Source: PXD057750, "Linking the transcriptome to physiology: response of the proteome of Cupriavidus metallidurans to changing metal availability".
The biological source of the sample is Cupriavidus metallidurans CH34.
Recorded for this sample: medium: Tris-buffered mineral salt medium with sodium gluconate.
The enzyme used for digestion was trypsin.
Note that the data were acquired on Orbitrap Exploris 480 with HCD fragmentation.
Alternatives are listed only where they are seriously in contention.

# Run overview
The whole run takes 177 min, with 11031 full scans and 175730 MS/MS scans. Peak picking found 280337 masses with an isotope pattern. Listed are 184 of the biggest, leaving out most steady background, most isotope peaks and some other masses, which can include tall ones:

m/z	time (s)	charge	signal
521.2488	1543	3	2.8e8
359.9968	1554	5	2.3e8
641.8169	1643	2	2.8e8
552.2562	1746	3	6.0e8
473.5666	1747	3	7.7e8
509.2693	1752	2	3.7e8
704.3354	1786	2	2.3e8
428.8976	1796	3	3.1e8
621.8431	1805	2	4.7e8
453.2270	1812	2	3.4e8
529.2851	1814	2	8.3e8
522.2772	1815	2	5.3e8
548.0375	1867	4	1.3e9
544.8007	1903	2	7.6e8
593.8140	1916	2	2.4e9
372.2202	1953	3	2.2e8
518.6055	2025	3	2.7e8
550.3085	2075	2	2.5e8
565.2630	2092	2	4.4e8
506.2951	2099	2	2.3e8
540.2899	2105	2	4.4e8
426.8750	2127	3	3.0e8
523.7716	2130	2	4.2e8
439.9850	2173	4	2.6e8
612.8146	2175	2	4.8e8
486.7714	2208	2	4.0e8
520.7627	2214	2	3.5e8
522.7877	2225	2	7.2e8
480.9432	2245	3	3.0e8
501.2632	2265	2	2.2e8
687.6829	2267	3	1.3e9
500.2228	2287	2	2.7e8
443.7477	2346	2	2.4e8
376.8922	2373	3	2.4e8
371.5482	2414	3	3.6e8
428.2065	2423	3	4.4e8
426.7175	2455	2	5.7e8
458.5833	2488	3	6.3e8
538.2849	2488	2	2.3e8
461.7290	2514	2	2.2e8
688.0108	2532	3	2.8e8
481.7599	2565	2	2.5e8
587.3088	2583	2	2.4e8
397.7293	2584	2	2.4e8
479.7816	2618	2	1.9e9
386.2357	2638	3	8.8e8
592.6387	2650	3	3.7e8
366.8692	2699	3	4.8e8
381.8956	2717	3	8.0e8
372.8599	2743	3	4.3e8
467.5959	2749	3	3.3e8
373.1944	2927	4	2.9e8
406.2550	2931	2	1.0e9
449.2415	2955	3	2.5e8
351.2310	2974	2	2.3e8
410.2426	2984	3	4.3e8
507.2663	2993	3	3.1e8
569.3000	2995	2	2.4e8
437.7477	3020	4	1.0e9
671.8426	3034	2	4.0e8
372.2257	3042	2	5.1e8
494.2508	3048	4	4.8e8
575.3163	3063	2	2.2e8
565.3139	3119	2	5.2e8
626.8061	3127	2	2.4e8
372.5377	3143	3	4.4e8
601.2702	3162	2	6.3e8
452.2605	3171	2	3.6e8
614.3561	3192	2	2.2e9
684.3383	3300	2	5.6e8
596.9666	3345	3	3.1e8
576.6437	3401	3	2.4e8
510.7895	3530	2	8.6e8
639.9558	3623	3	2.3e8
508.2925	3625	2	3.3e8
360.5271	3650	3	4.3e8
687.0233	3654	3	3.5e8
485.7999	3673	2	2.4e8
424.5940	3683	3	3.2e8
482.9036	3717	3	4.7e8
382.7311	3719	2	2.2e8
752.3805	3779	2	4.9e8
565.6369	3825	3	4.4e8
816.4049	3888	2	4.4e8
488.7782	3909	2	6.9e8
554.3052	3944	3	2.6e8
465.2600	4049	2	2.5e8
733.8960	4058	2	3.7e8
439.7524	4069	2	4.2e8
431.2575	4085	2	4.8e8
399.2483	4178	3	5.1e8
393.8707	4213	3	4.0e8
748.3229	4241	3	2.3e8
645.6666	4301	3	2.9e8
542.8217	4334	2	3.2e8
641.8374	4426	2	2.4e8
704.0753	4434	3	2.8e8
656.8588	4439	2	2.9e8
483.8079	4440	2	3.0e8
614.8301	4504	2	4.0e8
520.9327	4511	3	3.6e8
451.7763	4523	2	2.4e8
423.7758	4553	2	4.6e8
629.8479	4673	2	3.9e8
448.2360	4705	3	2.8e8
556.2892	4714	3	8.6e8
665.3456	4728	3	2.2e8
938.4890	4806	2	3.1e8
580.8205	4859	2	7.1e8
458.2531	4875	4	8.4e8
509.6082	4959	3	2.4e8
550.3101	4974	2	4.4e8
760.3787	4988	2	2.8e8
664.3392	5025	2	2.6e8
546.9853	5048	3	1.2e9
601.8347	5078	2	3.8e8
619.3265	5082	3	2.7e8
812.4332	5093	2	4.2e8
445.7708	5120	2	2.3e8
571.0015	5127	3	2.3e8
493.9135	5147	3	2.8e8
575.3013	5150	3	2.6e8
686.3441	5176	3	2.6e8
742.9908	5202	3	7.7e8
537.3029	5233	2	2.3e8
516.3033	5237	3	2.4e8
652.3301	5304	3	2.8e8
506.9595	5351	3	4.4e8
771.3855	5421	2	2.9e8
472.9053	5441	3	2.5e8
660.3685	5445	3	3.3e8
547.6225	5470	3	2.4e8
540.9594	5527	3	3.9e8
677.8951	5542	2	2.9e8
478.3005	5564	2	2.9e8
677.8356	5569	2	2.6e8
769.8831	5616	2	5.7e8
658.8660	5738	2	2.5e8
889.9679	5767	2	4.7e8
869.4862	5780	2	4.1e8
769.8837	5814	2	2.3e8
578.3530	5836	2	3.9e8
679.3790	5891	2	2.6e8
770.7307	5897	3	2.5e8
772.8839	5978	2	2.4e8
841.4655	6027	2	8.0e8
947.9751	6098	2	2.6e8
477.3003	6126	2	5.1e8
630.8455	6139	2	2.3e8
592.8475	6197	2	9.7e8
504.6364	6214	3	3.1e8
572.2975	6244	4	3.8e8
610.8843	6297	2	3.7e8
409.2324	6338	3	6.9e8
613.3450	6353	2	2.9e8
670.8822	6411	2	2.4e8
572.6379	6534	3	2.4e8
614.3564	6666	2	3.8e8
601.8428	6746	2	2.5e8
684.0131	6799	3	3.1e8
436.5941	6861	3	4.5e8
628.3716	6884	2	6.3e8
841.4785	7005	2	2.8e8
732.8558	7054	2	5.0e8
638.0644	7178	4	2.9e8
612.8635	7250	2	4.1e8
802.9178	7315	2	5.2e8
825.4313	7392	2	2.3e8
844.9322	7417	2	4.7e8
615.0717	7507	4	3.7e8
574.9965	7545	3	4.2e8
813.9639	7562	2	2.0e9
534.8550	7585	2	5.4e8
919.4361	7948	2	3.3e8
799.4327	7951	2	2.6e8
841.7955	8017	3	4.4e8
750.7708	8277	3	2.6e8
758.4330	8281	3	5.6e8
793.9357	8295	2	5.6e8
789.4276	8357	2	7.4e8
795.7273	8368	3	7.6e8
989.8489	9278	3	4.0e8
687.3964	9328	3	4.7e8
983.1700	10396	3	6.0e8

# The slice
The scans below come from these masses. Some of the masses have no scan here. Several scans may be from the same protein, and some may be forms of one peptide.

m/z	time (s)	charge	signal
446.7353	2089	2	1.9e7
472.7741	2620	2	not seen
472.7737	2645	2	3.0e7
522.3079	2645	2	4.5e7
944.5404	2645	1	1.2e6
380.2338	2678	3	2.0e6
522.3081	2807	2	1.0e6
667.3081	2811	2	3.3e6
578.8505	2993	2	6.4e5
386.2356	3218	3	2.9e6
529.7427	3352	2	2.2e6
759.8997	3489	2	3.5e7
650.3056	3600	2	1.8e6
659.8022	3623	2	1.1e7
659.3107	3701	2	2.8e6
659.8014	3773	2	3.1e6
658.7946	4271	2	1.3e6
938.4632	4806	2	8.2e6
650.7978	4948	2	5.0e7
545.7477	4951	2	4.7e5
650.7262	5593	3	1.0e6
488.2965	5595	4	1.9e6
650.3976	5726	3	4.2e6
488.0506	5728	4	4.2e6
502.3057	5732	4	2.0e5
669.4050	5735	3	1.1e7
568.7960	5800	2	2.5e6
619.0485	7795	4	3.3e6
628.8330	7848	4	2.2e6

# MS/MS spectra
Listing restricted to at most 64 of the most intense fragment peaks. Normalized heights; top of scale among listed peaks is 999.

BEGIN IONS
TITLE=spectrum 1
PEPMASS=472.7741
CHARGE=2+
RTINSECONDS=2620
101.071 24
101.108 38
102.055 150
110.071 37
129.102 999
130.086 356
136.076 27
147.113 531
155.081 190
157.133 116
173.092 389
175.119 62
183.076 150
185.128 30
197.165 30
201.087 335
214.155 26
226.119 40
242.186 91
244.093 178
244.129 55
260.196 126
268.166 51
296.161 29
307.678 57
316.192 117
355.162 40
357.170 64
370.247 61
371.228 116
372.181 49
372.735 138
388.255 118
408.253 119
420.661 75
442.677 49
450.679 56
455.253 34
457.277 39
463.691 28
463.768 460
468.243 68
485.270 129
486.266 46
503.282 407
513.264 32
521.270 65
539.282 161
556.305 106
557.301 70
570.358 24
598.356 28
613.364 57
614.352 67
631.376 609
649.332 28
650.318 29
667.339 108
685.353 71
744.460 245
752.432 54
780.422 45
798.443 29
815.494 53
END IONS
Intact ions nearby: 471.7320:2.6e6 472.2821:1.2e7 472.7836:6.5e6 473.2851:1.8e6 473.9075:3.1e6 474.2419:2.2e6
Call: EAIKDQLK - very high
Source protein: Glutamate and aspartate transporter subunit periplasmic-binding component of ABC superfamily (gltI, Q1LRE1)
What each peak is:
  129.102 y1-H2O
  631.376 y5
  147.113 y1
  463.768 precursor-H2O(2+)
  503.282 y4
  173.092 a2
  130.086 y1-NH3
  201.087 b2
  744.460 y6
  244.093 int DQ
  539.282 b5-H2O
  183.076 b2-H2O
  102.055 a1
  372.735 y6(2+)
  485.270 y4-H2O
  260.196 y2
  408.253 y7(2+)
  388.255 y3
  316.192 y5(2+)
  371.228 y3-NH3
  157.133 int AI-CO
  667.339 b6-H2O
  242.186 y2-H2O
  685.353 b6
  614.352 y5-NH3
  370.247 y3-H2O
  613.364 y5-H2O
  307.678 y5-NH3(2+)
  244.129 int KD
  815.494 y7
  780.422 b7-H2O
  101.108 immonium K
  185.128 int AI
  798.443 b7
  296.161 b3-H2O
  101.071 immonium Q

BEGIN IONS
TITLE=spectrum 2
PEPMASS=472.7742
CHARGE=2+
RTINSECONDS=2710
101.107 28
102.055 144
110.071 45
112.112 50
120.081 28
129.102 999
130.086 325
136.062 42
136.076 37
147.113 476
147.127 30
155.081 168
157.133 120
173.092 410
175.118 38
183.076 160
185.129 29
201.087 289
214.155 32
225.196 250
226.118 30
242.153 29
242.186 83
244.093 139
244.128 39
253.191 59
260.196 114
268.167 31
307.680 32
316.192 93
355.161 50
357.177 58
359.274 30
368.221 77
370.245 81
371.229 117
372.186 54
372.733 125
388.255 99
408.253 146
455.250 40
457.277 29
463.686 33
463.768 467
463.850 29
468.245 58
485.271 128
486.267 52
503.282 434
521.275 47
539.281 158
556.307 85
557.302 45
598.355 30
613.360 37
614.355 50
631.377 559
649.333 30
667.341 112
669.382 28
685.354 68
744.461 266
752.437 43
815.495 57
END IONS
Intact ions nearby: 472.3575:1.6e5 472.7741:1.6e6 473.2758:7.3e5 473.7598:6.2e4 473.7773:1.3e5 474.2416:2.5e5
Same precursor as scan 1. Shared peaks include scan 1's y3, y4, y5, y5(2+), y6, y6(2+), y7 and y7(2+).
Call: EAIKDQLK - very high
Source protein: Glutamate and aspartate transporter subunit periplasmic-binding component of ABC superfamily (gltI, Q1LRE1)
What each peak is:
  129.102 y1-H2O
  631.377 y5
  147.113 y1
  463.768 precursor-H2O(2+)
  503.282 y4
  173.092 a2
  130.086 y1-NH3
  201.087 b2
  744.461 y6
  183.076 b2-H2O
  539.281 b5-H2O
  408.253 y7(2+)
  102.055 a1
  244.093 int DQ
  485.271 y4-H2O
  372.733 y6(2+)
  157.133 int AI-CO
  371.229 y3-NH3
  260.196 y2
  667.341 b6-H2O
  388.255 y3
  316.192 y5(2+)
  242.186 y2-H2O
  370.245 y3-H2O
  685.354 b6
  357.177 int DQL
  815.495 y7
  372.186 int KDQ
  614.355 y5-NH3
  244.128 int KD
  613.360 y5-H2O
  307.680 y5-NH3(2+)
  185.129 int AI
  101.107 immonium K

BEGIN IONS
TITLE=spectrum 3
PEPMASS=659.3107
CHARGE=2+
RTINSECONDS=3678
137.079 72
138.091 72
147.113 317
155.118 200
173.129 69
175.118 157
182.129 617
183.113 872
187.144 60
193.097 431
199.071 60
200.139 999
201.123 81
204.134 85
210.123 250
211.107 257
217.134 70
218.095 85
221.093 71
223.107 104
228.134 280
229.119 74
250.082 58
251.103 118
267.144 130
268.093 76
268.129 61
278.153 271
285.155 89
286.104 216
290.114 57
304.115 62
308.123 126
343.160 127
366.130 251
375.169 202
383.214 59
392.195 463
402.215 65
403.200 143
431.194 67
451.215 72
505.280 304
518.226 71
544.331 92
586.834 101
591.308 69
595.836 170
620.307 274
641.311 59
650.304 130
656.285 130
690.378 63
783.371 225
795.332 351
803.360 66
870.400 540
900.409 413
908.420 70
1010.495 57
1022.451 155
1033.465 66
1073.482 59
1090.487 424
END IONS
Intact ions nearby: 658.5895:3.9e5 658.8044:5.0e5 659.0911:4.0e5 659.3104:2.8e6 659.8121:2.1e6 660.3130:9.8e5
Call: QVGYSYDINMK - very high
Source protein: Glutamate and aspartate transporter subunit periplasmic-binding component of ABC superfamily (gltI, Q1LRE1)
What each peak is:
  200.139 a2
  870.400 y7
  392.195 y3
  193.097 int GY-CO
  1090.487 y9
  795.332 b7-H2O
  147.113 y1
  505.280 y4
  228.134 b2
  620.307 y5
  278.153 y2
  211.107 b2-NH3
  366.130 int SYD
  210.123 b2-H2O
  783.371 y6
  375.169 y3-NH3
  1022.451 b9-H2O
  267.144 b3-H2O
  650.304 precursor-H2O(2+)
  343.160 int DIN
  308.123 int GYS
  251.103 int YS
  223.107 int YS-CO
  285.155 b3
  201.123 int DI-CO
  229.119 int DI
  221.093 int GY
  518.226 b5-NH3
  908.420 b8-H2O
  431.194 b4-NH3
  1033.465 y8
  268.129 b3-NH3
  290.114 int GYS-H2O

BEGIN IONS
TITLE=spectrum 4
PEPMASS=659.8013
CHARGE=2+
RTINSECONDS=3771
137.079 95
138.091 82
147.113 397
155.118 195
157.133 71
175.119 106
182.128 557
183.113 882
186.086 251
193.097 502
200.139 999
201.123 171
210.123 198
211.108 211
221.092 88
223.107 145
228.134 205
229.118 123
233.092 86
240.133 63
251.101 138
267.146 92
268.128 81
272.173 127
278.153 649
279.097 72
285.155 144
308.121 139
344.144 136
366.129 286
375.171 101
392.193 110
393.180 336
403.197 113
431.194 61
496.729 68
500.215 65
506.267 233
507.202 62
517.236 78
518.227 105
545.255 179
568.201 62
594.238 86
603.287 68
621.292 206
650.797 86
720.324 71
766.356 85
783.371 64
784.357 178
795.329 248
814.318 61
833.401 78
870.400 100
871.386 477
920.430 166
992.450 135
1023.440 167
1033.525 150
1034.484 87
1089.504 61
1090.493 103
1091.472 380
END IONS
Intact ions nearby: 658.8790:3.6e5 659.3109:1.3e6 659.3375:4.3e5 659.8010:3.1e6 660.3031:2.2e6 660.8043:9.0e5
Compared with scan 3, this peptide measures about 0.98 Da heavier. The peaks in common include that scan's b2, b3, y1 and y2. Moved by the same mass: that scan's y3 to 393.180, y4 to 506.267, y5 to 621.292, y6 to 784.357, y7 to 871.386.
Call: QVGYSYDIN[Deamidated]MK - very high
Source protein: Glutamate and aspartate transporter subunit periplasmic-binding component of ABC superfamily (gltI, Q1LRE1)
What each peak is:
  200.139 a2
  278.153 y2
  193.097 int GY-CO
  871.386 y7
  147.113 y1
  1091.472 y9
  393.180 y3
  366.129 int SYD
  795.329 b7-H2O
  506.267 y4
  211.108 b2-NH3
  621.292 y5
  228.134 b2
  210.123 b2-H2O
  784.357 y6
  201.123 int DI-CO
  1023.440 b9-H2O
  223.107 int YS-CO
  285.155 b3
  251.101 int YS
  344.144 int DIN[Deamidated]
  229.118 int DI
  518.227 b5-NH3
  375.171 y3-H2O
  267.146 b3-H2O
  221.092 int GY
  650.797 precursor-H2O(2+)
  233.092 int YS-H2O
  268.128 b3-NH3
  517.236 b5-H2O
  279.097 int YD
  603.287 y5-H2O
  431.194 b4-NH3

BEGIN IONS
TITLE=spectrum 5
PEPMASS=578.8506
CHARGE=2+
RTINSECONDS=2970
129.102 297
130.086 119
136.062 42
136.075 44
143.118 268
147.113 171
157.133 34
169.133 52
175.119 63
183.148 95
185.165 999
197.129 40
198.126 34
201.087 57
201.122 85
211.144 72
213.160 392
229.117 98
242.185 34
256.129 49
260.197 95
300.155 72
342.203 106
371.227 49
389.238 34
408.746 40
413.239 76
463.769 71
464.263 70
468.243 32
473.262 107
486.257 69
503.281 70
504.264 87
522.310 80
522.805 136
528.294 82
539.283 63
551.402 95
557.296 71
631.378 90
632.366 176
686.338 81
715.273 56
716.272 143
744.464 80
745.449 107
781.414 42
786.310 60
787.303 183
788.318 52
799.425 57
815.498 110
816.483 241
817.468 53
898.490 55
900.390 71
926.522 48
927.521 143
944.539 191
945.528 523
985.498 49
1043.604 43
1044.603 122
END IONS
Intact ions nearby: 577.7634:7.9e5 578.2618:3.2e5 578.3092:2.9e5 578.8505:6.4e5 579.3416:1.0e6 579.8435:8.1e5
Compared with scan 2, this peptide measures about 212.15 Da heavier. Recurring here: that scan's y1, y2, y4, y5, y6 and y7. Shifted by that mass: that scan's b2 to 413.239 (b4 here).
Call: IVEAIKDQLK - very high
Source protein: Glutamate and aspartate transporter subunit periplasmic-binding component of ABC superfamily (gltI, Q1LRE1)
What each peak is:
  185.165 a2
  213.160 b2
  129.102 y1-H2O
  944.539 y8
  147.113 y1
  927.521 y8-NH3
  130.086 y1-NH3
  815.498 y7
  342.203 b3
  229.117 int VE
  260.197 y2
  631.378 y5
  201.122 int VE-CO
  744.464 y6
  522.310 y9(2+)
  413.239 b4
  300.155 int VEA
  463.769 y8-H2O(2+)
  464.263 y8-NH3(2+)
  503.281 y4
  486.257 y4-NH3
  201.087 int EA
  371.227 y3-NH3
  926.522 y8-H2O
  1043.604 y9
  242.185 y2-H2O

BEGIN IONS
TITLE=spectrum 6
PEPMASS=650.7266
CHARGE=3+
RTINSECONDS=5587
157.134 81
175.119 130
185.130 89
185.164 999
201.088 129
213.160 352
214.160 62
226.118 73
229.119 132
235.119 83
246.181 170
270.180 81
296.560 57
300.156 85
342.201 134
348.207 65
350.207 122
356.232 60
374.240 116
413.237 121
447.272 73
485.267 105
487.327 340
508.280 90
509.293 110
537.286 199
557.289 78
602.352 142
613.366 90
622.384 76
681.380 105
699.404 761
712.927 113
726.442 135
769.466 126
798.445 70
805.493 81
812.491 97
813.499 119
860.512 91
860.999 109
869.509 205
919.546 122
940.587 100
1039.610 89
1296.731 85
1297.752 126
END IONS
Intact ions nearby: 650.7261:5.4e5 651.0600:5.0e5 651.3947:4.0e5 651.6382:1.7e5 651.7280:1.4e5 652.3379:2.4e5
Against scan 5, the neutral mass is about 793.47 Da heavier. Shared peaks include scan 5's b2, b3 and b4. Moved by the same mass: that scan's y1 to 940.587 (y8 here), y4 to 1296.731 (y11 here).
Call: IVEAIKDQLKLPN[Deamidated]LQVK - very high
Source protein: Glutamate and aspartate transporter subunit periplasmic-binding component of ABC superfamily (gltI, Q1LRE1)
What each peak is:
  185.164 a2
  699.404 y6
  213.160 b2
  487.327 y4
  869.509 y15(2+)
  246.181 y2
  602.352 y5
  342.201 b3
  229.119 int VE
  201.088 int EA
  769.466 y13(2+)
  350.207 y6(2+)
  413.237 b4
  374.240 y3
  712.927 y12(2+)
  860.999 y15-NH3(2+)
  940.587 y8
  812.491 y7
  860.512 y15-H2O(2+)
  185.130 int AI
  1296.731 y11
  300.156 int VEA
  157.134 int AI-CO
  356.232 y3-H2O

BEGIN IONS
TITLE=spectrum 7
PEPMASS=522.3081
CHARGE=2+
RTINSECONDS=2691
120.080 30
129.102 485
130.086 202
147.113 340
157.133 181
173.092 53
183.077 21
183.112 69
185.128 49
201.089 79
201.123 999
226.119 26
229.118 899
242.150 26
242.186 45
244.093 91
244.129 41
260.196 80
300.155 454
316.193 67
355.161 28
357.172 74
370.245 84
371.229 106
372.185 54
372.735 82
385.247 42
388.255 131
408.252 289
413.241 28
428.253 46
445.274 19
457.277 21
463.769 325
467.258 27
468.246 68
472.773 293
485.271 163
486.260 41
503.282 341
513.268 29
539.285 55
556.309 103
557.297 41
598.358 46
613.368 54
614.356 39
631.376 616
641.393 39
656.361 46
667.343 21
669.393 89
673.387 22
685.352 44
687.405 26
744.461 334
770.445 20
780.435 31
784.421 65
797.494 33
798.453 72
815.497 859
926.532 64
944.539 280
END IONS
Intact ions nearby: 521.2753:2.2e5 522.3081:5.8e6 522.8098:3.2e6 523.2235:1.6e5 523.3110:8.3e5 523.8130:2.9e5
Relative to scan 2, this peptide measures about 99.07 Da heavier. The two peak together, so the shorter may have broken off the longer in the ion source. The peaks in common include scan 2's y3, y4, y5, y5(2+), y6, y6(2+), y7 and y7(2+). Moved by the same mass: scan 2's b2 to 300.155 (b3 here), b6 to 784.421 (b7 here).
Call: VEAIKDQLK - very high
Source protein: Glutamate and aspartate transporter subunit periplasmic-binding component of ABC superfamily (gltI, Q1LRE1)
What each peak is:
  201.123 a2
  229.118 b2
  815.497 y7
  631.376 y5
  129.102 y1-H2O
  300.155 b3
  503.282 y4
  147.113 y1
  744.461 y6
  463.769 y8-H2O(2+)
  472.773 y8(2+)
  408.252 y7(2+)
  944.539 y8
  130.086 y1-NH3
  157.133 int AI-CO
  485.271 y4-H2O
  388.255 y3
  371.229 y3-NH3
  244.093 int DQ
  370.245 y3-H2O
  372.735 y6(2+)
  260.196 y2
  316.193 y5(2+)
  784.421 b7
  926.532 y8-H2O
  372.185 int KDQ
  613.368 y5-H2O
  185.128 int AI
  428.253 int AIKD
  656.361 b6
  242.186 y2-H2O
  385.247 a4
  486.260 y4-NH3
  244.129 int KD
  614.356 y5-NH3
  797.494 y7-H2O
  413.241 b4
  242.150 int QL

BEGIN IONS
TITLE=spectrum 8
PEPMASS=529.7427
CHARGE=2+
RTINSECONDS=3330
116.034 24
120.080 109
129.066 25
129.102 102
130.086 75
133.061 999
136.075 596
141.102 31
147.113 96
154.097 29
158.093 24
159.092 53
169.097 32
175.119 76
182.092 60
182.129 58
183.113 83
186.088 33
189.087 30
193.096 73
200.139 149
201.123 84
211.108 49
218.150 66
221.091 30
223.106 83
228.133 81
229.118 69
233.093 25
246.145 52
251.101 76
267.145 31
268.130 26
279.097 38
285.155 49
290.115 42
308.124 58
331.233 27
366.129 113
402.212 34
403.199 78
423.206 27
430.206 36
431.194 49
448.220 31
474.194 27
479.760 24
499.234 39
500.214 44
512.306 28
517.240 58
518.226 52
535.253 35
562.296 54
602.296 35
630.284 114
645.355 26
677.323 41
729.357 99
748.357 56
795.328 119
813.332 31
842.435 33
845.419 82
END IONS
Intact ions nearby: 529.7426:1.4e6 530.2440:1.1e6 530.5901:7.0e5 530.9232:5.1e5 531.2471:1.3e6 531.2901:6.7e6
Compared with scan 3, this peptide measures about 259.14 Da lighter. Shared peaks include that scan's b2 and b3. Moved by the same mass: that scan's y3 to 133.061 (y1 here), y4 to 246.145 (y2 here).
Call: QVGYSYDIN - very high
Source protein: Glutamate and aspartate transporter subunit periplasmic-binding component of ABC superfamily (gltI, Q1LRE1)
What each peak is:
  133.061 y1
  136.075 immonium Y
  200.139 a2
  795.328 b7-H2O
  366.129 int SYD
  223.106 int YS-CO
  228.133 b2
  251.101 int YS
  193.096 int GY-CO
  229.118 y2-NH3
  308.124 int GYS
  517.240 b5-H2O
  518.226 b5-NH3
  246.145 y2
  431.194 b4-NH3
  285.155 b3
  211.108 b2-NH3
  290.115 int GYS-H2O
  279.097 int YD
  430.206 b4-H2O
  535.253 b5
  267.145 b3-H2O
  448.220 b4
  813.332 b7
  221.091 int GY
  268.130 b3-NH3
  233.093 int YS-H2O
  116.034 y1-NH3

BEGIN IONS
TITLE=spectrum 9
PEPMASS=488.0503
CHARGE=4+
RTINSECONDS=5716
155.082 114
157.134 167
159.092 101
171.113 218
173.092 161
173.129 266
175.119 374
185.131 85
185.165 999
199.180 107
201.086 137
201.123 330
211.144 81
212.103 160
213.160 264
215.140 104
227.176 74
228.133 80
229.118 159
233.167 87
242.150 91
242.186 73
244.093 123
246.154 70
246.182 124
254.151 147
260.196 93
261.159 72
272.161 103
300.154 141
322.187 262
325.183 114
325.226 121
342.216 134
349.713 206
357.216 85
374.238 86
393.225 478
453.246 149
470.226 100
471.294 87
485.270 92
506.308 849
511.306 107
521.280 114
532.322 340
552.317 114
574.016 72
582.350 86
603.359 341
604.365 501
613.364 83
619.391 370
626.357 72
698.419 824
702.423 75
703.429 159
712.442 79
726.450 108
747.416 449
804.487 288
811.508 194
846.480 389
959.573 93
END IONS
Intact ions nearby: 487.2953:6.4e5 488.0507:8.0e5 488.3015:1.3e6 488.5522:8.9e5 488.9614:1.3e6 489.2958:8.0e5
Relative to scan 6, the neutral mass is about 0.99 Da lighter. Recurring here: scan 6's b2, y2 and y3. Shifted by that mass, divided by the ion's charge: that scan's y6 to 698.419, y6(2+) to 349.713, y7 to 811.508, y12(2+) to 712.442.
Call: IVEAIKDQLKLPNLQVK - high
Source protein: Glutamate and aspartate transporter subunit periplasmic-binding component of ABC superfamily (gltI, Q1LRE1)
What each peak is:
  185.165 a2
  698.419 y6
  804.487 y14(2+)
  213.160 b2
  349.713 y6(2+)
  811.508 y7
  703.429 y12-H2O(2+)
  453.246 int PNLQ
  300.154 int VEA
  246.182 y2
  552.317 int PNLQV
  485.270 int IKDQ
  374.238 y3
  582.350 y10-NH3(2+)
  357.216 y3-NH3
  712.442 y12(2+)

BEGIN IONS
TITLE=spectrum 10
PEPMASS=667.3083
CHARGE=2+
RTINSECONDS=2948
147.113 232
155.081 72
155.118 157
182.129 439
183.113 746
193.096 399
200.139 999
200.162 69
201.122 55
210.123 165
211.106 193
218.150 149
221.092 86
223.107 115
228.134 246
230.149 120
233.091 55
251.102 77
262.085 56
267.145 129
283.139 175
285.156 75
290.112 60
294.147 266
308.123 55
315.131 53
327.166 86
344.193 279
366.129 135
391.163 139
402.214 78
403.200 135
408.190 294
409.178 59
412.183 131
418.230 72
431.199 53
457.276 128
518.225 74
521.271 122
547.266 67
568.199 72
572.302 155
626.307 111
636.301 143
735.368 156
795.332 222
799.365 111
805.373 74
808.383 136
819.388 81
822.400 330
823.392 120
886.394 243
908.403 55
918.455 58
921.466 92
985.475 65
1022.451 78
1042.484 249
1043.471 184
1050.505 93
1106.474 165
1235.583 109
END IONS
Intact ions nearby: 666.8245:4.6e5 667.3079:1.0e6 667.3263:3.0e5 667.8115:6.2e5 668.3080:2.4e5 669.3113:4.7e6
Relative to scan 3, the neutral mass is about 16.00 Da heavier. The peaks in common include that scan's b2, b3 and y1. Shifted by that mass: scan 3's y2 to 294.147, y3 to 408.190, y4 to 521.271, y5 to 636.301, y6 to 799.365.
Call: QVGYSYDINM[Oxidation]K - very high
Source protein: Glutamate and aspartate transporter subunit periplasmic-binding component of ABC superfamily (gltI, Q1LRE1)
What each peak is:
  200.139 a2
  822.400 y7-CH4SO
  408.190 y3
  344.193 y3-CH4SO
  294.147 y2
  1042.484 y9-CH4SO
  228.134 b2
  886.394 y7
  147.113 y1
  795.332 b7-H2O
  211.106 b2-NH3
  210.123 b2-H2O
  1106.474 y9
  735.368 y6-CH4SO
  572.302 y5-CH4SO
  636.301 y5
  391.163 y3-NH3
  366.129 int SYD
  267.145 b3-H2O
  457.276 y4-CH4SO
  521.271 y4
  230.149 y2-CH4SO
  799.365 y6
  1022.451 b9-H2O
  285.156 b3
  518.225 b5-NH3
  290.112 int GYS-H2O
  308.123 int GYS

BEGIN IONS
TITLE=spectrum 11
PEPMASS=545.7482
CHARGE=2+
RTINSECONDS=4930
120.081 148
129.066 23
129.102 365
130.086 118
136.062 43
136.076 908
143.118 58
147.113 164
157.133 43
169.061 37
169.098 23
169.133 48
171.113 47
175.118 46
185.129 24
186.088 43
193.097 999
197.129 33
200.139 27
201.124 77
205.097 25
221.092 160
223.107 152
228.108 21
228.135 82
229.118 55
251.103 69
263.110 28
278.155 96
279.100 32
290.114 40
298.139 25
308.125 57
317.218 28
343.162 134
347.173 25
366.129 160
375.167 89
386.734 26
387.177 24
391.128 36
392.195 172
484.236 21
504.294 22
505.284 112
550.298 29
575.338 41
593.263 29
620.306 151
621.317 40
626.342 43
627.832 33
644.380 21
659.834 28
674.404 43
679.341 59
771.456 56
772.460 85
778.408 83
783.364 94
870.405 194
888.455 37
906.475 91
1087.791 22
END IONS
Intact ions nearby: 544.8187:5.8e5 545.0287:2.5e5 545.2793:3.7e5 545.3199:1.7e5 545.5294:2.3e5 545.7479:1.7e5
Against scan 3, this peptide measures about 227.12 Da lighter. Shared peaks include that scan's y1, y2, y3, y4, y5, y6 and y7.
Call: GYSYDINMK - very high
Source protein: Glutamate and aspartate transporter subunit periplasmic-binding component of ABC superfamily (gltI, Q1LRE1)
What each peak is:
  193.097 a2
  136.076 immonium Y
  129.102 y1-H2O
  870.405 y7
  392.195 y3
  147.113 y1
  366.129 int SYD
  221.092 b2
  223.107 int YS-CO
  620.306 y5
  343.162 int DIN
  130.086 y1-NH3
  505.284 y4
  278.155 y2
  783.364 y6
  375.167 y3-NH3
  228.135 int IN
  201.124 int DI-CO
  251.103 int YS
  308.125 b3
  229.118 int DI
  290.114 b3-H2O
  200.139 int IN-CO

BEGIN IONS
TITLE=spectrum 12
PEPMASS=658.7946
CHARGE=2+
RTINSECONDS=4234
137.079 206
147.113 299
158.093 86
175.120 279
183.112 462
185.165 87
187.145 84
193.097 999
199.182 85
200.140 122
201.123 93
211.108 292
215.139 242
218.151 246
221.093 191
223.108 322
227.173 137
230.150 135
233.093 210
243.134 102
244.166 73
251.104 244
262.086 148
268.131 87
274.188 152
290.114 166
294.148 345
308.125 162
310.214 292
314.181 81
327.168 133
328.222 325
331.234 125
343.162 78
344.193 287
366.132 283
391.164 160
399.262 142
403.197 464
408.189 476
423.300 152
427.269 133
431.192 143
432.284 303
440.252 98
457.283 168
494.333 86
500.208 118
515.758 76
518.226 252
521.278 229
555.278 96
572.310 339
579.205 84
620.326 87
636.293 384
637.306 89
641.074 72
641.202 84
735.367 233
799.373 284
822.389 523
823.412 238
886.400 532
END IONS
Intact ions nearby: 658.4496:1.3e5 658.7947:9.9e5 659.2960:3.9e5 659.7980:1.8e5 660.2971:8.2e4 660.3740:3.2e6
Relative to scan 10, this peptide measures about 17.03 Da lighter. The peaks in common include scan 10's y1, y2, y3, y4, y6 and y7. Moved by the same mass: that scan's b2 to 211.108, b3 to 268.131.
Call: [Gln->pyro-Glu]-QVGYSYDINM[Oxidation]K - very high
Source protein: Glutamate and aspartate transporter subunit periplasmic-binding component of ABC superfamily (gltI, Q1LRE1)
What each peak is:
  193.097 b2-H2O
  886.400 y7
  408.189 y3
  403.197 a4
  183.112 a2
  294.148 y2
  572.310 y5-CH4SO
  147.113 y1
  211.108 b2
  344.193 y3-CH4SO
  799.373 y6
  366.132 int SYD
  518.226 b5
  251.104 b3-NH3
  735.367 y6-CH4SO
  521.278 y4
  290.114 int GYS-H2O
  308.125 int GYS
  391.164 y3-NH3
  431.192 b4
  230.150 y2-CH4SO
  268.131 b3
  343.162 int DIN

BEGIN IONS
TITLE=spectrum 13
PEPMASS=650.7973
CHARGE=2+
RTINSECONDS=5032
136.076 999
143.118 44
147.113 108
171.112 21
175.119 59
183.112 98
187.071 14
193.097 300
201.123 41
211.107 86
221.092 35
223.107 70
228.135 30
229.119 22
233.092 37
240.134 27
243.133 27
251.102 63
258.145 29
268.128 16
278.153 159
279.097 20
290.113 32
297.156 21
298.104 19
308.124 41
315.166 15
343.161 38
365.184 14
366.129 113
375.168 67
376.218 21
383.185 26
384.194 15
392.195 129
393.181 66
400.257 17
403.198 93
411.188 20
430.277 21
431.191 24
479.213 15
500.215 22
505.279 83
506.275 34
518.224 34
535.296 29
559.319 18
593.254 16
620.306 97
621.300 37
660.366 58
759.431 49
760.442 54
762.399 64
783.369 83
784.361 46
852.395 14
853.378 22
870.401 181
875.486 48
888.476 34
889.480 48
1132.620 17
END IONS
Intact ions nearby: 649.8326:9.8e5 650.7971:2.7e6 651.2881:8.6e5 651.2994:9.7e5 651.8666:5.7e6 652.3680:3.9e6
Compared with scan 12, this peptide measures about 15.99 Da lighter. Shared peaks include that scan's b2, b3, b4, b5 and y1. Shifted by that mass: that scan's y2 to 278.153, y3 to 392.195, y4 to 505.279, y6 to 783.369, y7 to 870.401.
Call: [Gln->pyro-Glu]-QVGYSYDINMK - very high
Source protein: Glutamate and aspartate transporter subunit periplasmic-binding component of ABC superfamily (gltI, Q1LRE1)
What each peak is:
  136.076 immonium Y
  193.097 b2-H2O
  870.401 y7
  278.153 y2
  392.195 y3
  366.129 int SYD
  147.113 y1
  183.112 a2
  620.306 y5
  403.198 a4
  211.107 b2
  505.279 y4
  783.369 y6
  375.168 y3-NH3
  251.102 b3-NH3
  201.123 int DI-CO
  308.124 int GYS
  343.161 int DIN
  221.092 int GY
  518.224 b5
  290.113 int GYS-H2O
  228.135 int IN
  240.134 a3
  383.185 y6-H2O(2+)
  431.191 b4
  229.119 int DI
  853.378 y7-NH3
  500.215 b5-H2O
  279.097 int YD
  268.128 b3
  479.213 int SYDI
  852.395 y7-H2O

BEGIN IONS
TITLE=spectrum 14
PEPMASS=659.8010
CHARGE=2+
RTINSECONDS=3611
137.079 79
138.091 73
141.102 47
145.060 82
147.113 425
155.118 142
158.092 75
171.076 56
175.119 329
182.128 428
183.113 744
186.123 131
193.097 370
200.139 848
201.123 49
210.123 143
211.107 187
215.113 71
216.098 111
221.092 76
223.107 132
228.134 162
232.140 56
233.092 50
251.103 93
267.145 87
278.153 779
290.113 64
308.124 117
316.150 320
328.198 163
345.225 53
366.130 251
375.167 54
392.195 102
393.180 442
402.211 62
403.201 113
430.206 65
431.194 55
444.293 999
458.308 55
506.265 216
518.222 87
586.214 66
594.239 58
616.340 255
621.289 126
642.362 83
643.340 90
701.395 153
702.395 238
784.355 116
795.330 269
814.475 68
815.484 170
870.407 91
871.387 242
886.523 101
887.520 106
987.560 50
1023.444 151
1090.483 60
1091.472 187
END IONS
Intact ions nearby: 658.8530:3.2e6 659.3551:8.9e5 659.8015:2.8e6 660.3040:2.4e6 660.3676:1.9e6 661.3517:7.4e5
The same precursor as scan 4, but 3 min earlier. Recurring here: that scan's y1, y2, y3, y4, y5, y6, y7 and y9.
Call: QVGYSYDIN[Deamidated]MK - very high
Source protein: Glutamate and aspartate transporter subunit periplasmic-binding component of ABC superfamily (gltI, Q1LRE1)
What each peak is:
  200.139 a2
  278.153 y2
  393.180 y3
  147.113 y1
  795.330 b7-H2O
  366.130 int SYD
  871.387 y7
  506.265 y4
  211.107 b2-NH3
  1091.472 y9
  228.134 b2
  1023.444 b9-H2O
  210.123 b2-H2O
  621.289 y5
  308.124 int GYS
  784.355 y6
  267.145 b3-H2O
  518.222 b5-NH3
  430.206 b4-H2O
  290.113 int GYS-H2O
  431.194 b4-NH3
  375.167 y3-H2O

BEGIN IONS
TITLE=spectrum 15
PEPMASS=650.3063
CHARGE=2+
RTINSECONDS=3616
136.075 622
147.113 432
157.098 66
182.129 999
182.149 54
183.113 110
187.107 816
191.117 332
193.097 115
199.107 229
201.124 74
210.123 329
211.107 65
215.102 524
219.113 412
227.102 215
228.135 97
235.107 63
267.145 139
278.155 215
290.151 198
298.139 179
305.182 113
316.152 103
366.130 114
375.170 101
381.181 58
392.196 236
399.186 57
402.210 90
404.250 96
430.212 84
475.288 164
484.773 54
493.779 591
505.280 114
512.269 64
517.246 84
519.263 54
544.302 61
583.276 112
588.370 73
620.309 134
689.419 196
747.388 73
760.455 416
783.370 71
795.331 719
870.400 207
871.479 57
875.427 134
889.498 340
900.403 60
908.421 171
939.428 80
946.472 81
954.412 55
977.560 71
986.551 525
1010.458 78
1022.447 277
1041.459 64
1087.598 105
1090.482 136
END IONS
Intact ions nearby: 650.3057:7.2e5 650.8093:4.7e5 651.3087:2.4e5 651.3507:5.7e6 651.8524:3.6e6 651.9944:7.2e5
Call: none found

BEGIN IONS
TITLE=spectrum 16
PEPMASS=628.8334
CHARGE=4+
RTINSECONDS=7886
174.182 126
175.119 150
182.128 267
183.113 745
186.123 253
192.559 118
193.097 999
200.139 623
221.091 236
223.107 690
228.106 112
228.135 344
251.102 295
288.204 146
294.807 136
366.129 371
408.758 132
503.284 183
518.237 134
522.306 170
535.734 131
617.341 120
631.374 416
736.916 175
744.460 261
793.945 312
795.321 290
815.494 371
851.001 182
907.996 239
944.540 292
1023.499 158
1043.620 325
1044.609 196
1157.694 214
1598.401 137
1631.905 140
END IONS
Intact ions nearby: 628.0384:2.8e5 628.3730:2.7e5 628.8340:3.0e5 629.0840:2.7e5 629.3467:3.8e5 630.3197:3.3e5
Against scan 5, the neutral mass is about 1355.62 Da heavier. The peaks in common include that scan's y4, y5, y6, y7, y8, y9 and y9(2+).
Call: QVGYSYDINMK[Carbamidomethyl]IVEAIKDQLK - moderate
Source protein: Glutamate and aspartate transporter subunit periplasmic-binding component of ABC superfamily (gltI, Q1LRE1), if the peptide is right
What each peak is:
  200.139 a2
  631.374 y5
  815.494 y7
  366.129 int SYD
  228.135 b2
  1043.620 y9
  793.945 y13(2+)
  944.540 y8
  795.321 b7-H2O
  744.460 y6
  907.996 y15(2+)
  503.284 y4
  736.916 y12(2+)
  522.306 y9(2+)

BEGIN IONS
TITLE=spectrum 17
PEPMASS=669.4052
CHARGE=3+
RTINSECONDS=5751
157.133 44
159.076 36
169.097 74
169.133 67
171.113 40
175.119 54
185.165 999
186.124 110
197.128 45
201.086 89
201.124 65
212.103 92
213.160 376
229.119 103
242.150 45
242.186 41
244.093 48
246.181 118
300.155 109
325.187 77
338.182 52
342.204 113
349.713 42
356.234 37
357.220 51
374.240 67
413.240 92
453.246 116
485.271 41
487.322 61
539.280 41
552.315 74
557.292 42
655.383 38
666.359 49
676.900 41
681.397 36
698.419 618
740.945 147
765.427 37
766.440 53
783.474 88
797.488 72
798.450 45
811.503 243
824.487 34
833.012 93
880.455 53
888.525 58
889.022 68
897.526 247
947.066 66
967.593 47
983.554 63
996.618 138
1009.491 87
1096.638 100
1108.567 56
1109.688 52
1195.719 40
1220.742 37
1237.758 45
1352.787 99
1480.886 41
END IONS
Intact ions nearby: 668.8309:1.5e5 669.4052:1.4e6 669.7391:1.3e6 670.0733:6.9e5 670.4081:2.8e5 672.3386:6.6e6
Compared with scan 9, this peptide measures about 57.02 Da heavier. Shared peaks include that scan's b2, y2, y3, y6, y6(2+) and y7. Shifted by that mass, divided by the ion's charge: scan 9's y12(2+) to 740.945, y14(2+) to 833.012.
Call: IVEAIKDQLK[Carbamidomethyl]LPNLQVK - high
Source protein: Glutamate and aspartate transporter subunit periplasmic-binding component of ABC superfamily (gltI, Q1LRE1)
What each peak is:
  185.165 a2
  698.419 y6
  213.160 b2
  897.526 y15(2+)
  811.503 y7
  740.945 y12(2+)
  996.618 y8
  246.181 y2
  453.246 int PNLQ
  342.204 b3
  300.155 int VEA
  229.119 int VE
  1352.787 y11
  833.012 y14(2+)
  212.103 int PN
  413.240 b4
  201.086 int EA
  325.187 int LPN
  552.315 int PNLQV
  797.488 y13(2+)
  889.022 y15-NH3(2+)
  374.240 y3
  947.066 y16(2+)
  201.124 int VE-CO
  487.322 y4
  888.525 y15-H2O(2+)
  244.093 int DQ
  1237.758 y10
  242.150 int QL
  349.713 y6(2+)
  485.271 int IKDQ
  1480.886 y12
  676.900 y11(2+)
  242.186 int IK
  1220.742 y10-NH3
  681.397 y6-NH3
  824.487 y14-NH3(2+)

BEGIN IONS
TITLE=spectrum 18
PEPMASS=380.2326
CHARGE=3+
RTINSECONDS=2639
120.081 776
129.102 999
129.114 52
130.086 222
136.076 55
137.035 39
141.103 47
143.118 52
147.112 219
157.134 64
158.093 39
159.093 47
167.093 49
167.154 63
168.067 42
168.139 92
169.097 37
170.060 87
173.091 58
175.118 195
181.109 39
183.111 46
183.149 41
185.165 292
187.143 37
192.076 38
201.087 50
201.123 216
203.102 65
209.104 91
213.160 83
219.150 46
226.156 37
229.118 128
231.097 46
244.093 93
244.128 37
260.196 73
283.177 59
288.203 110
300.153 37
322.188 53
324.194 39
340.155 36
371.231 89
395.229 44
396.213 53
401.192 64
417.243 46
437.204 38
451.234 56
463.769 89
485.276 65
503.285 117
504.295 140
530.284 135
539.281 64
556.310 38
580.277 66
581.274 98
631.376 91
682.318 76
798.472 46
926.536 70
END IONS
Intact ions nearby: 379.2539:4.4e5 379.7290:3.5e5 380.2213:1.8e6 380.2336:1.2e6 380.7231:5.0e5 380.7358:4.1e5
Compared with scan 5, the neutral mass is about 18.01 Da lighter. Recurring here: scan 5's b2, y1, y2, y4 and y5. Shifted by that mass: scan 5's b3 to 324.194, b4 to 395.229, y8 to 926.536.
Call: IVE[Dehydrated]AIKDQLK - high
Source protein: Glutamate and aspartate transporter subunit periplasmic-binding component of ABC superfamily (gltI, Q1LRE1)
What each peak is:
  129.102 y1-H2O
  185.165 a2
  130.086 y1-NH3
  147.112 y1
  504.295 y9-H2O(2+)
  503.285 y4
  631.376 y5
  371.231 y3-NH3
  463.769 y8(2+)
  213.160 b2
  260.196 y2
  926.536 y8
  485.276 y4-H2O
  798.472 y7-NH3
  395.229 b4
  324.194 b3

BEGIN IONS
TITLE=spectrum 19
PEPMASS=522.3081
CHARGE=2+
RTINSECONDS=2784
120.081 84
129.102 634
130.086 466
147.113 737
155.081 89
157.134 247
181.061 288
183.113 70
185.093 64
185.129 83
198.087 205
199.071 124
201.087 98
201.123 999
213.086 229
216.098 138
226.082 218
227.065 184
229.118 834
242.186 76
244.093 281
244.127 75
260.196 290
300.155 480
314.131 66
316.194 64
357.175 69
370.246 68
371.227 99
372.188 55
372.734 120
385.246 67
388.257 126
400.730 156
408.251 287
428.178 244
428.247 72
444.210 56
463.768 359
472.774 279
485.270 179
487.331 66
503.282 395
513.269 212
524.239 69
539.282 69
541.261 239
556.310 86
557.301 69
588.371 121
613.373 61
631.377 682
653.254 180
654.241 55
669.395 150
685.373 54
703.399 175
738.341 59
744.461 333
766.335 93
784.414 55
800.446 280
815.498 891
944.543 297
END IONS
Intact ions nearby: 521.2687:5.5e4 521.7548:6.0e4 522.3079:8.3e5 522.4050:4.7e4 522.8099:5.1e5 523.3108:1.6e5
The same precursor as scan 7, but 2 min later. The peaks in common include that scan's y5, y5(2+), y6, y6(2+), y7, y7(2+), y8 and y8(2+).
Call: VEAIKDQLK - very high
Source protein: Glutamate and aspartate transporter subunit periplasmic-binding component of ABC superfamily (gltI, Q1LRE1)
What each peak is:
  201.123 a2
  815.498 y7
  229.118 b2
  147.113 y1
  631.377 y5
  129.102 y1-H2O
  300.155 b3
  130.086 y1-NH3
  503.282 y4
  463.768 y8-H2O(2+)
  744.461 y6
  944.543 y8
  260.196 y2
  408.251 y7(2+)
  244.093 int DQ
  472.774 y8(2+)
  157.134 int AI-CO
  485.270 y4-H2O
  216.098 int DQ-CO
  388.257 y3
  372.734 y6(2+)
  371.227 y3-NH3
  201.087 int EA
  185.129 int AI
  242.186 y2-H2O
  428.247 int AIKD
  357.175 int DQL
  370.246 y3-H2O
  316.194 y5(2+)
  372.188 int KDQ
  784.414 b7

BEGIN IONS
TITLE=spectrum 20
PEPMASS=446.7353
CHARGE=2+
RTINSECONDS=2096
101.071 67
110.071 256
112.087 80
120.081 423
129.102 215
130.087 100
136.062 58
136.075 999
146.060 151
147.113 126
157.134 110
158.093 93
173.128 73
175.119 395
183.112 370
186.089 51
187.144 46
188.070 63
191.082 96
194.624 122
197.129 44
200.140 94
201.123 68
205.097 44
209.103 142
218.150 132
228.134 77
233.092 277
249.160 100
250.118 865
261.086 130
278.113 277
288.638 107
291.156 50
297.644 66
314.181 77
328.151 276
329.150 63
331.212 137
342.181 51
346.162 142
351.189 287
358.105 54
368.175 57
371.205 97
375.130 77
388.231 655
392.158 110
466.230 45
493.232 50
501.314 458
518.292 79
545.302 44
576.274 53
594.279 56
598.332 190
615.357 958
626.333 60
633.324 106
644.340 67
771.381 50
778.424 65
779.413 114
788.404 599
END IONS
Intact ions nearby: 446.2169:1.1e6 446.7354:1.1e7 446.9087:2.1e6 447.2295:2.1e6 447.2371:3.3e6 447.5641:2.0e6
Call: NYNLGGVR - very high
Source protein: Glutamate and aspartate transporter subunit periplasmic-binding component of ABC superfamily (gltI, Q1LRE1)
What each peak is:
  136.075 immonium Y
  615.357 y6
  250.118 a2
  388.231 y4
  501.314 y5
  175.119 y1
  278.113 b2
  598.332 y6-NH3
  331.212 y3
  261.086 b2-NH3
  392.158 b3
  371.205 y4-NH3
  200.140 int NL-CO
  158.093 y1-NH3
  112.087 immonium R-NH3
  228.134 int NL
  314.181 y3-NH3
  375.130 b3-NH3
  778.424 y7

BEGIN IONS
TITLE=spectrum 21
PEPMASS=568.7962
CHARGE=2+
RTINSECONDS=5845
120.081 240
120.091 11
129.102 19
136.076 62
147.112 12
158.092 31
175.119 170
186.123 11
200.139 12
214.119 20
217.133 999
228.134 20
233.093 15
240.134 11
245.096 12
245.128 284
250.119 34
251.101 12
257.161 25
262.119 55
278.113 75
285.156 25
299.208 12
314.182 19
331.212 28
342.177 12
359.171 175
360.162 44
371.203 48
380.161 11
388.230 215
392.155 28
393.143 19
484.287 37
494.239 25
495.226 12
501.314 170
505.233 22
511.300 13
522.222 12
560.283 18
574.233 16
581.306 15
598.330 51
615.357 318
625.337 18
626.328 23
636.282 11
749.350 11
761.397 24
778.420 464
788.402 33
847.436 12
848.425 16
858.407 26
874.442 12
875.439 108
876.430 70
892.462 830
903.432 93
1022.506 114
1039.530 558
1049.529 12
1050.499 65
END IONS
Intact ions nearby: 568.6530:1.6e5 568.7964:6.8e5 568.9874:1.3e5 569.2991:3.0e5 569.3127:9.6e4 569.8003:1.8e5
Against scan 20, the neutral mass is about 244.12 Da heavier. Shared peaks include that scan's y1, y3, y4, y5, y6 and y7. Moved by the same mass: scan 20's b3 to 636.282 (b5 here).
Call: PFNYNLGGVR - very high
Source protein: Glutamate and aspartate transporter subunit periplasmic-binding component of ABC superfamily (gltI, Q1LRE1)
What each peak is:
  217.133 a2
  892.462 y8
  1039.530 y9
  778.420 y7
  615.357 y6
  245.128 b2
  120.081 immonium F
  388.230 y4
  359.171 b3
  175.119 y1
  501.314 y5
  1022.506 y9-NH3
  875.439 y8-NH3
  278.113 int NY
  136.076 immonium Y
  262.119 int FN
  598.330 y6-NH3
  371.203 y4-NH3
  484.287 y5-NH3
  250.119 int NY-CO
  158.092 y1-NH3
  331.212 y3
  392.155 int NYN
  257.161 y2-NH3
  285.156 int NLG
  761.397 y7-NH3
  228.134 int NL
  214.119 int GGV
  314.182 y3-NH3
  560.283 precursor-NH3(2+)
  342.177 int NLGG
  200.139 int NL-CO
  636.282 b5

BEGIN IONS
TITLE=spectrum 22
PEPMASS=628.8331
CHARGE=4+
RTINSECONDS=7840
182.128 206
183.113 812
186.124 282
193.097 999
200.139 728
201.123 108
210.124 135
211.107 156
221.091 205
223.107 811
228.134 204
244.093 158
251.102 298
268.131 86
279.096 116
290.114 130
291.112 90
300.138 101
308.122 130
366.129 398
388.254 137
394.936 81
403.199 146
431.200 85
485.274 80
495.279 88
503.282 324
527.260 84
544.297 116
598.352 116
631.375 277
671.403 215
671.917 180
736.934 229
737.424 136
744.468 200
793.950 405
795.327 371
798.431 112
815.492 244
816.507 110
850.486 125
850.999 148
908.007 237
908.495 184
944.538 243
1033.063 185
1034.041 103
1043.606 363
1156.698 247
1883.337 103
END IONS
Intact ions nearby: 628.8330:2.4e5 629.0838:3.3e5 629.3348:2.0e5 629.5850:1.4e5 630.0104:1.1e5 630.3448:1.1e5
Compared with scan 5, the neutral mass is about 1355.62 Da heavier. Shared peaks include scan 5's y4, y5, y6, y7, y8 and y9.
Call: QVGYSYDINMK[Carbamidomethyl]IVEAIKDQLK - high
Source protein: Glutamate and aspartate transporter subunit periplasmic-binding component of ABC superfamily (gltI, Q1LRE1)
What each peak is:
  193.097 int GY-CO
  223.107 int YS-CO
  200.139 a2
  793.950 y13(2+)
  366.129 int SYD
  795.327 b7-H2O
  1043.606 y9
  503.282 y4
  251.102 int YS
  631.375 y5
  1156.698 y10
  815.492 y7
  944.538 y8
  908.007 y15(2+)
  736.934 y12(2+)
  671.403 y11(2+)
  221.091 int GY
  228.134 b2
  744.468 y6
  1033.063 y17(2+)
  244.093 int DQ
  211.107 b2-NH3
  388.254 y3
  210.124 b2-H2O
  290.114 int GYS-H2O
  308.122 int GYS
  850.486 y14(2+)
  279.096 int YD
  268.131 b3-NH3
  431.200 b4-NH3
  485.274 y4-H2O

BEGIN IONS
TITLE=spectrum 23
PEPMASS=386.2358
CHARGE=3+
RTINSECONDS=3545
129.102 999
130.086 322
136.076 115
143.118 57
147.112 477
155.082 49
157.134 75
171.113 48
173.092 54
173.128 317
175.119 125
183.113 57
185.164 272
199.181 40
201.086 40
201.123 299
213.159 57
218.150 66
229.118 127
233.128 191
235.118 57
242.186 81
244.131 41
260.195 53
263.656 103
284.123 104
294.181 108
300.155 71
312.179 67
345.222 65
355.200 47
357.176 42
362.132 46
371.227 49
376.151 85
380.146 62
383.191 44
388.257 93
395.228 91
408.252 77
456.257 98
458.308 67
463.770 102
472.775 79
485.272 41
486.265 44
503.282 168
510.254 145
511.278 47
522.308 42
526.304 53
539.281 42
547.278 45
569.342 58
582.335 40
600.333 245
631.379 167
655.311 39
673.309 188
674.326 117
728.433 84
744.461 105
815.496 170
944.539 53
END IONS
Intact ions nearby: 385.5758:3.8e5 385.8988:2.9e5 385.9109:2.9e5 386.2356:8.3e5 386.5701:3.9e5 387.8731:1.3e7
The same neutral mass as scan 5, at another charge, but 10 min later. Shared peaks include scan 5's y1, y2, y4, y5, y6, y7, y8 and y9(2+).
Call: IVEAIKDQLK - very high
Source protein: Glutamate and aspartate transporter subunit periplasmic-binding component of ABC superfamily (gltI, Q1LRE1)
What each peak is:
  129.102 y1-H2O
  147.112 y1
  130.086 y1-NH3
  185.164 a2
  815.496 y7
  503.282 y4
  631.379 y5
  744.461 y6
  463.770 y8-H2O(2+)
  388.257 y3
  395.228 b4-H2O
  242.186 y2-H2O
  472.775 y8(2+)
  408.252 y7(2+)
  300.155 int VEA
  213.159 b2
  260.195 y2
  944.539 y8
  371.227 y3-NH3
  522.308 y9(2+)
  357.176 int DQL
  485.272 y4-H2O

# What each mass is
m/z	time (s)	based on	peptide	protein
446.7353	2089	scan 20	NYNLGGVR	gltI
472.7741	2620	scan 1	EAIKDQLK	gltI
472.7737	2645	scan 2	EAIKDQLK	gltI
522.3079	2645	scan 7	VEAIKDQLK	gltI
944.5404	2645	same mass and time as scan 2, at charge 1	EAIKDQLK	gltI
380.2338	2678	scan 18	IVE[Dehydrated]AIKDQLK	gltI
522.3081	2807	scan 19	VEAIKDQLK	gltI
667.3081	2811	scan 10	QVGYSYDINM[Oxidation]K	gltI
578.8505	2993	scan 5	IVEAIKDQLK	gltI
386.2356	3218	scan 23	IVEAIKDQLK	gltI
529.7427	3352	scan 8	QVGYSYDIN	gltI
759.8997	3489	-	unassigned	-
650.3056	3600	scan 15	unassigned	-
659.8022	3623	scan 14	QVGYSYDIN[Deamidated]MK	gltI
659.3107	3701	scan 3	QVGYSYDINMK	gltI
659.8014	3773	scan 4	QVGYSYDIN[Deamidated]MK	gltI
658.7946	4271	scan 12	[Gln->pyro-Glu]-QVGYSYDINM[Oxidation]K	gltI
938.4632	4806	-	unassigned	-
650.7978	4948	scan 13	[Gln->pyro-Glu]-QVGYSYDINMK	gltI
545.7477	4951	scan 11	GYSYDINMK	gltI
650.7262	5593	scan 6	IVEAIKDQLKLPN[Deamidated]LQVK	gltI
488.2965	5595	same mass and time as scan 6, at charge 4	IVEAIKDQLKLPN[Deamidated]LQVK	gltI
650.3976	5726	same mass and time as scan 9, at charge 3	IVEAIKDQLKLPNLQVK	gltI
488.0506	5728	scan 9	IVEAIKDQLKLPNLQVK	gltI
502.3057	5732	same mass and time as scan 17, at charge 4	IVEAIKDQLK[Carbamidomethyl]LPNLQVK	gltI
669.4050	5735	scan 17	IVEAIKDQLK[Carbamidomethyl]LPNLQVK	gltI
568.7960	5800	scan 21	PFNYNLGGVR	gltI
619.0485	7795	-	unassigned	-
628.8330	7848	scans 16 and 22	QVGYSYDINMK[Carbamidomethyl]IVEAIKDQLK	gltI

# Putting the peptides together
- Scans 1, 2, 3, 4, 5, 6, 7, 8, 9, 10, 11, 12, 13, 14, 17, 18, 19, 20, 21, 22 and 23: 10 peptides of Glutamate and aspartate transporter subunit periplasmic-binding component of ABC superfamily (gltI, Q1LRE1). These scans cover residues 49-86 of its 299 residues. Scan 16 may belong here too.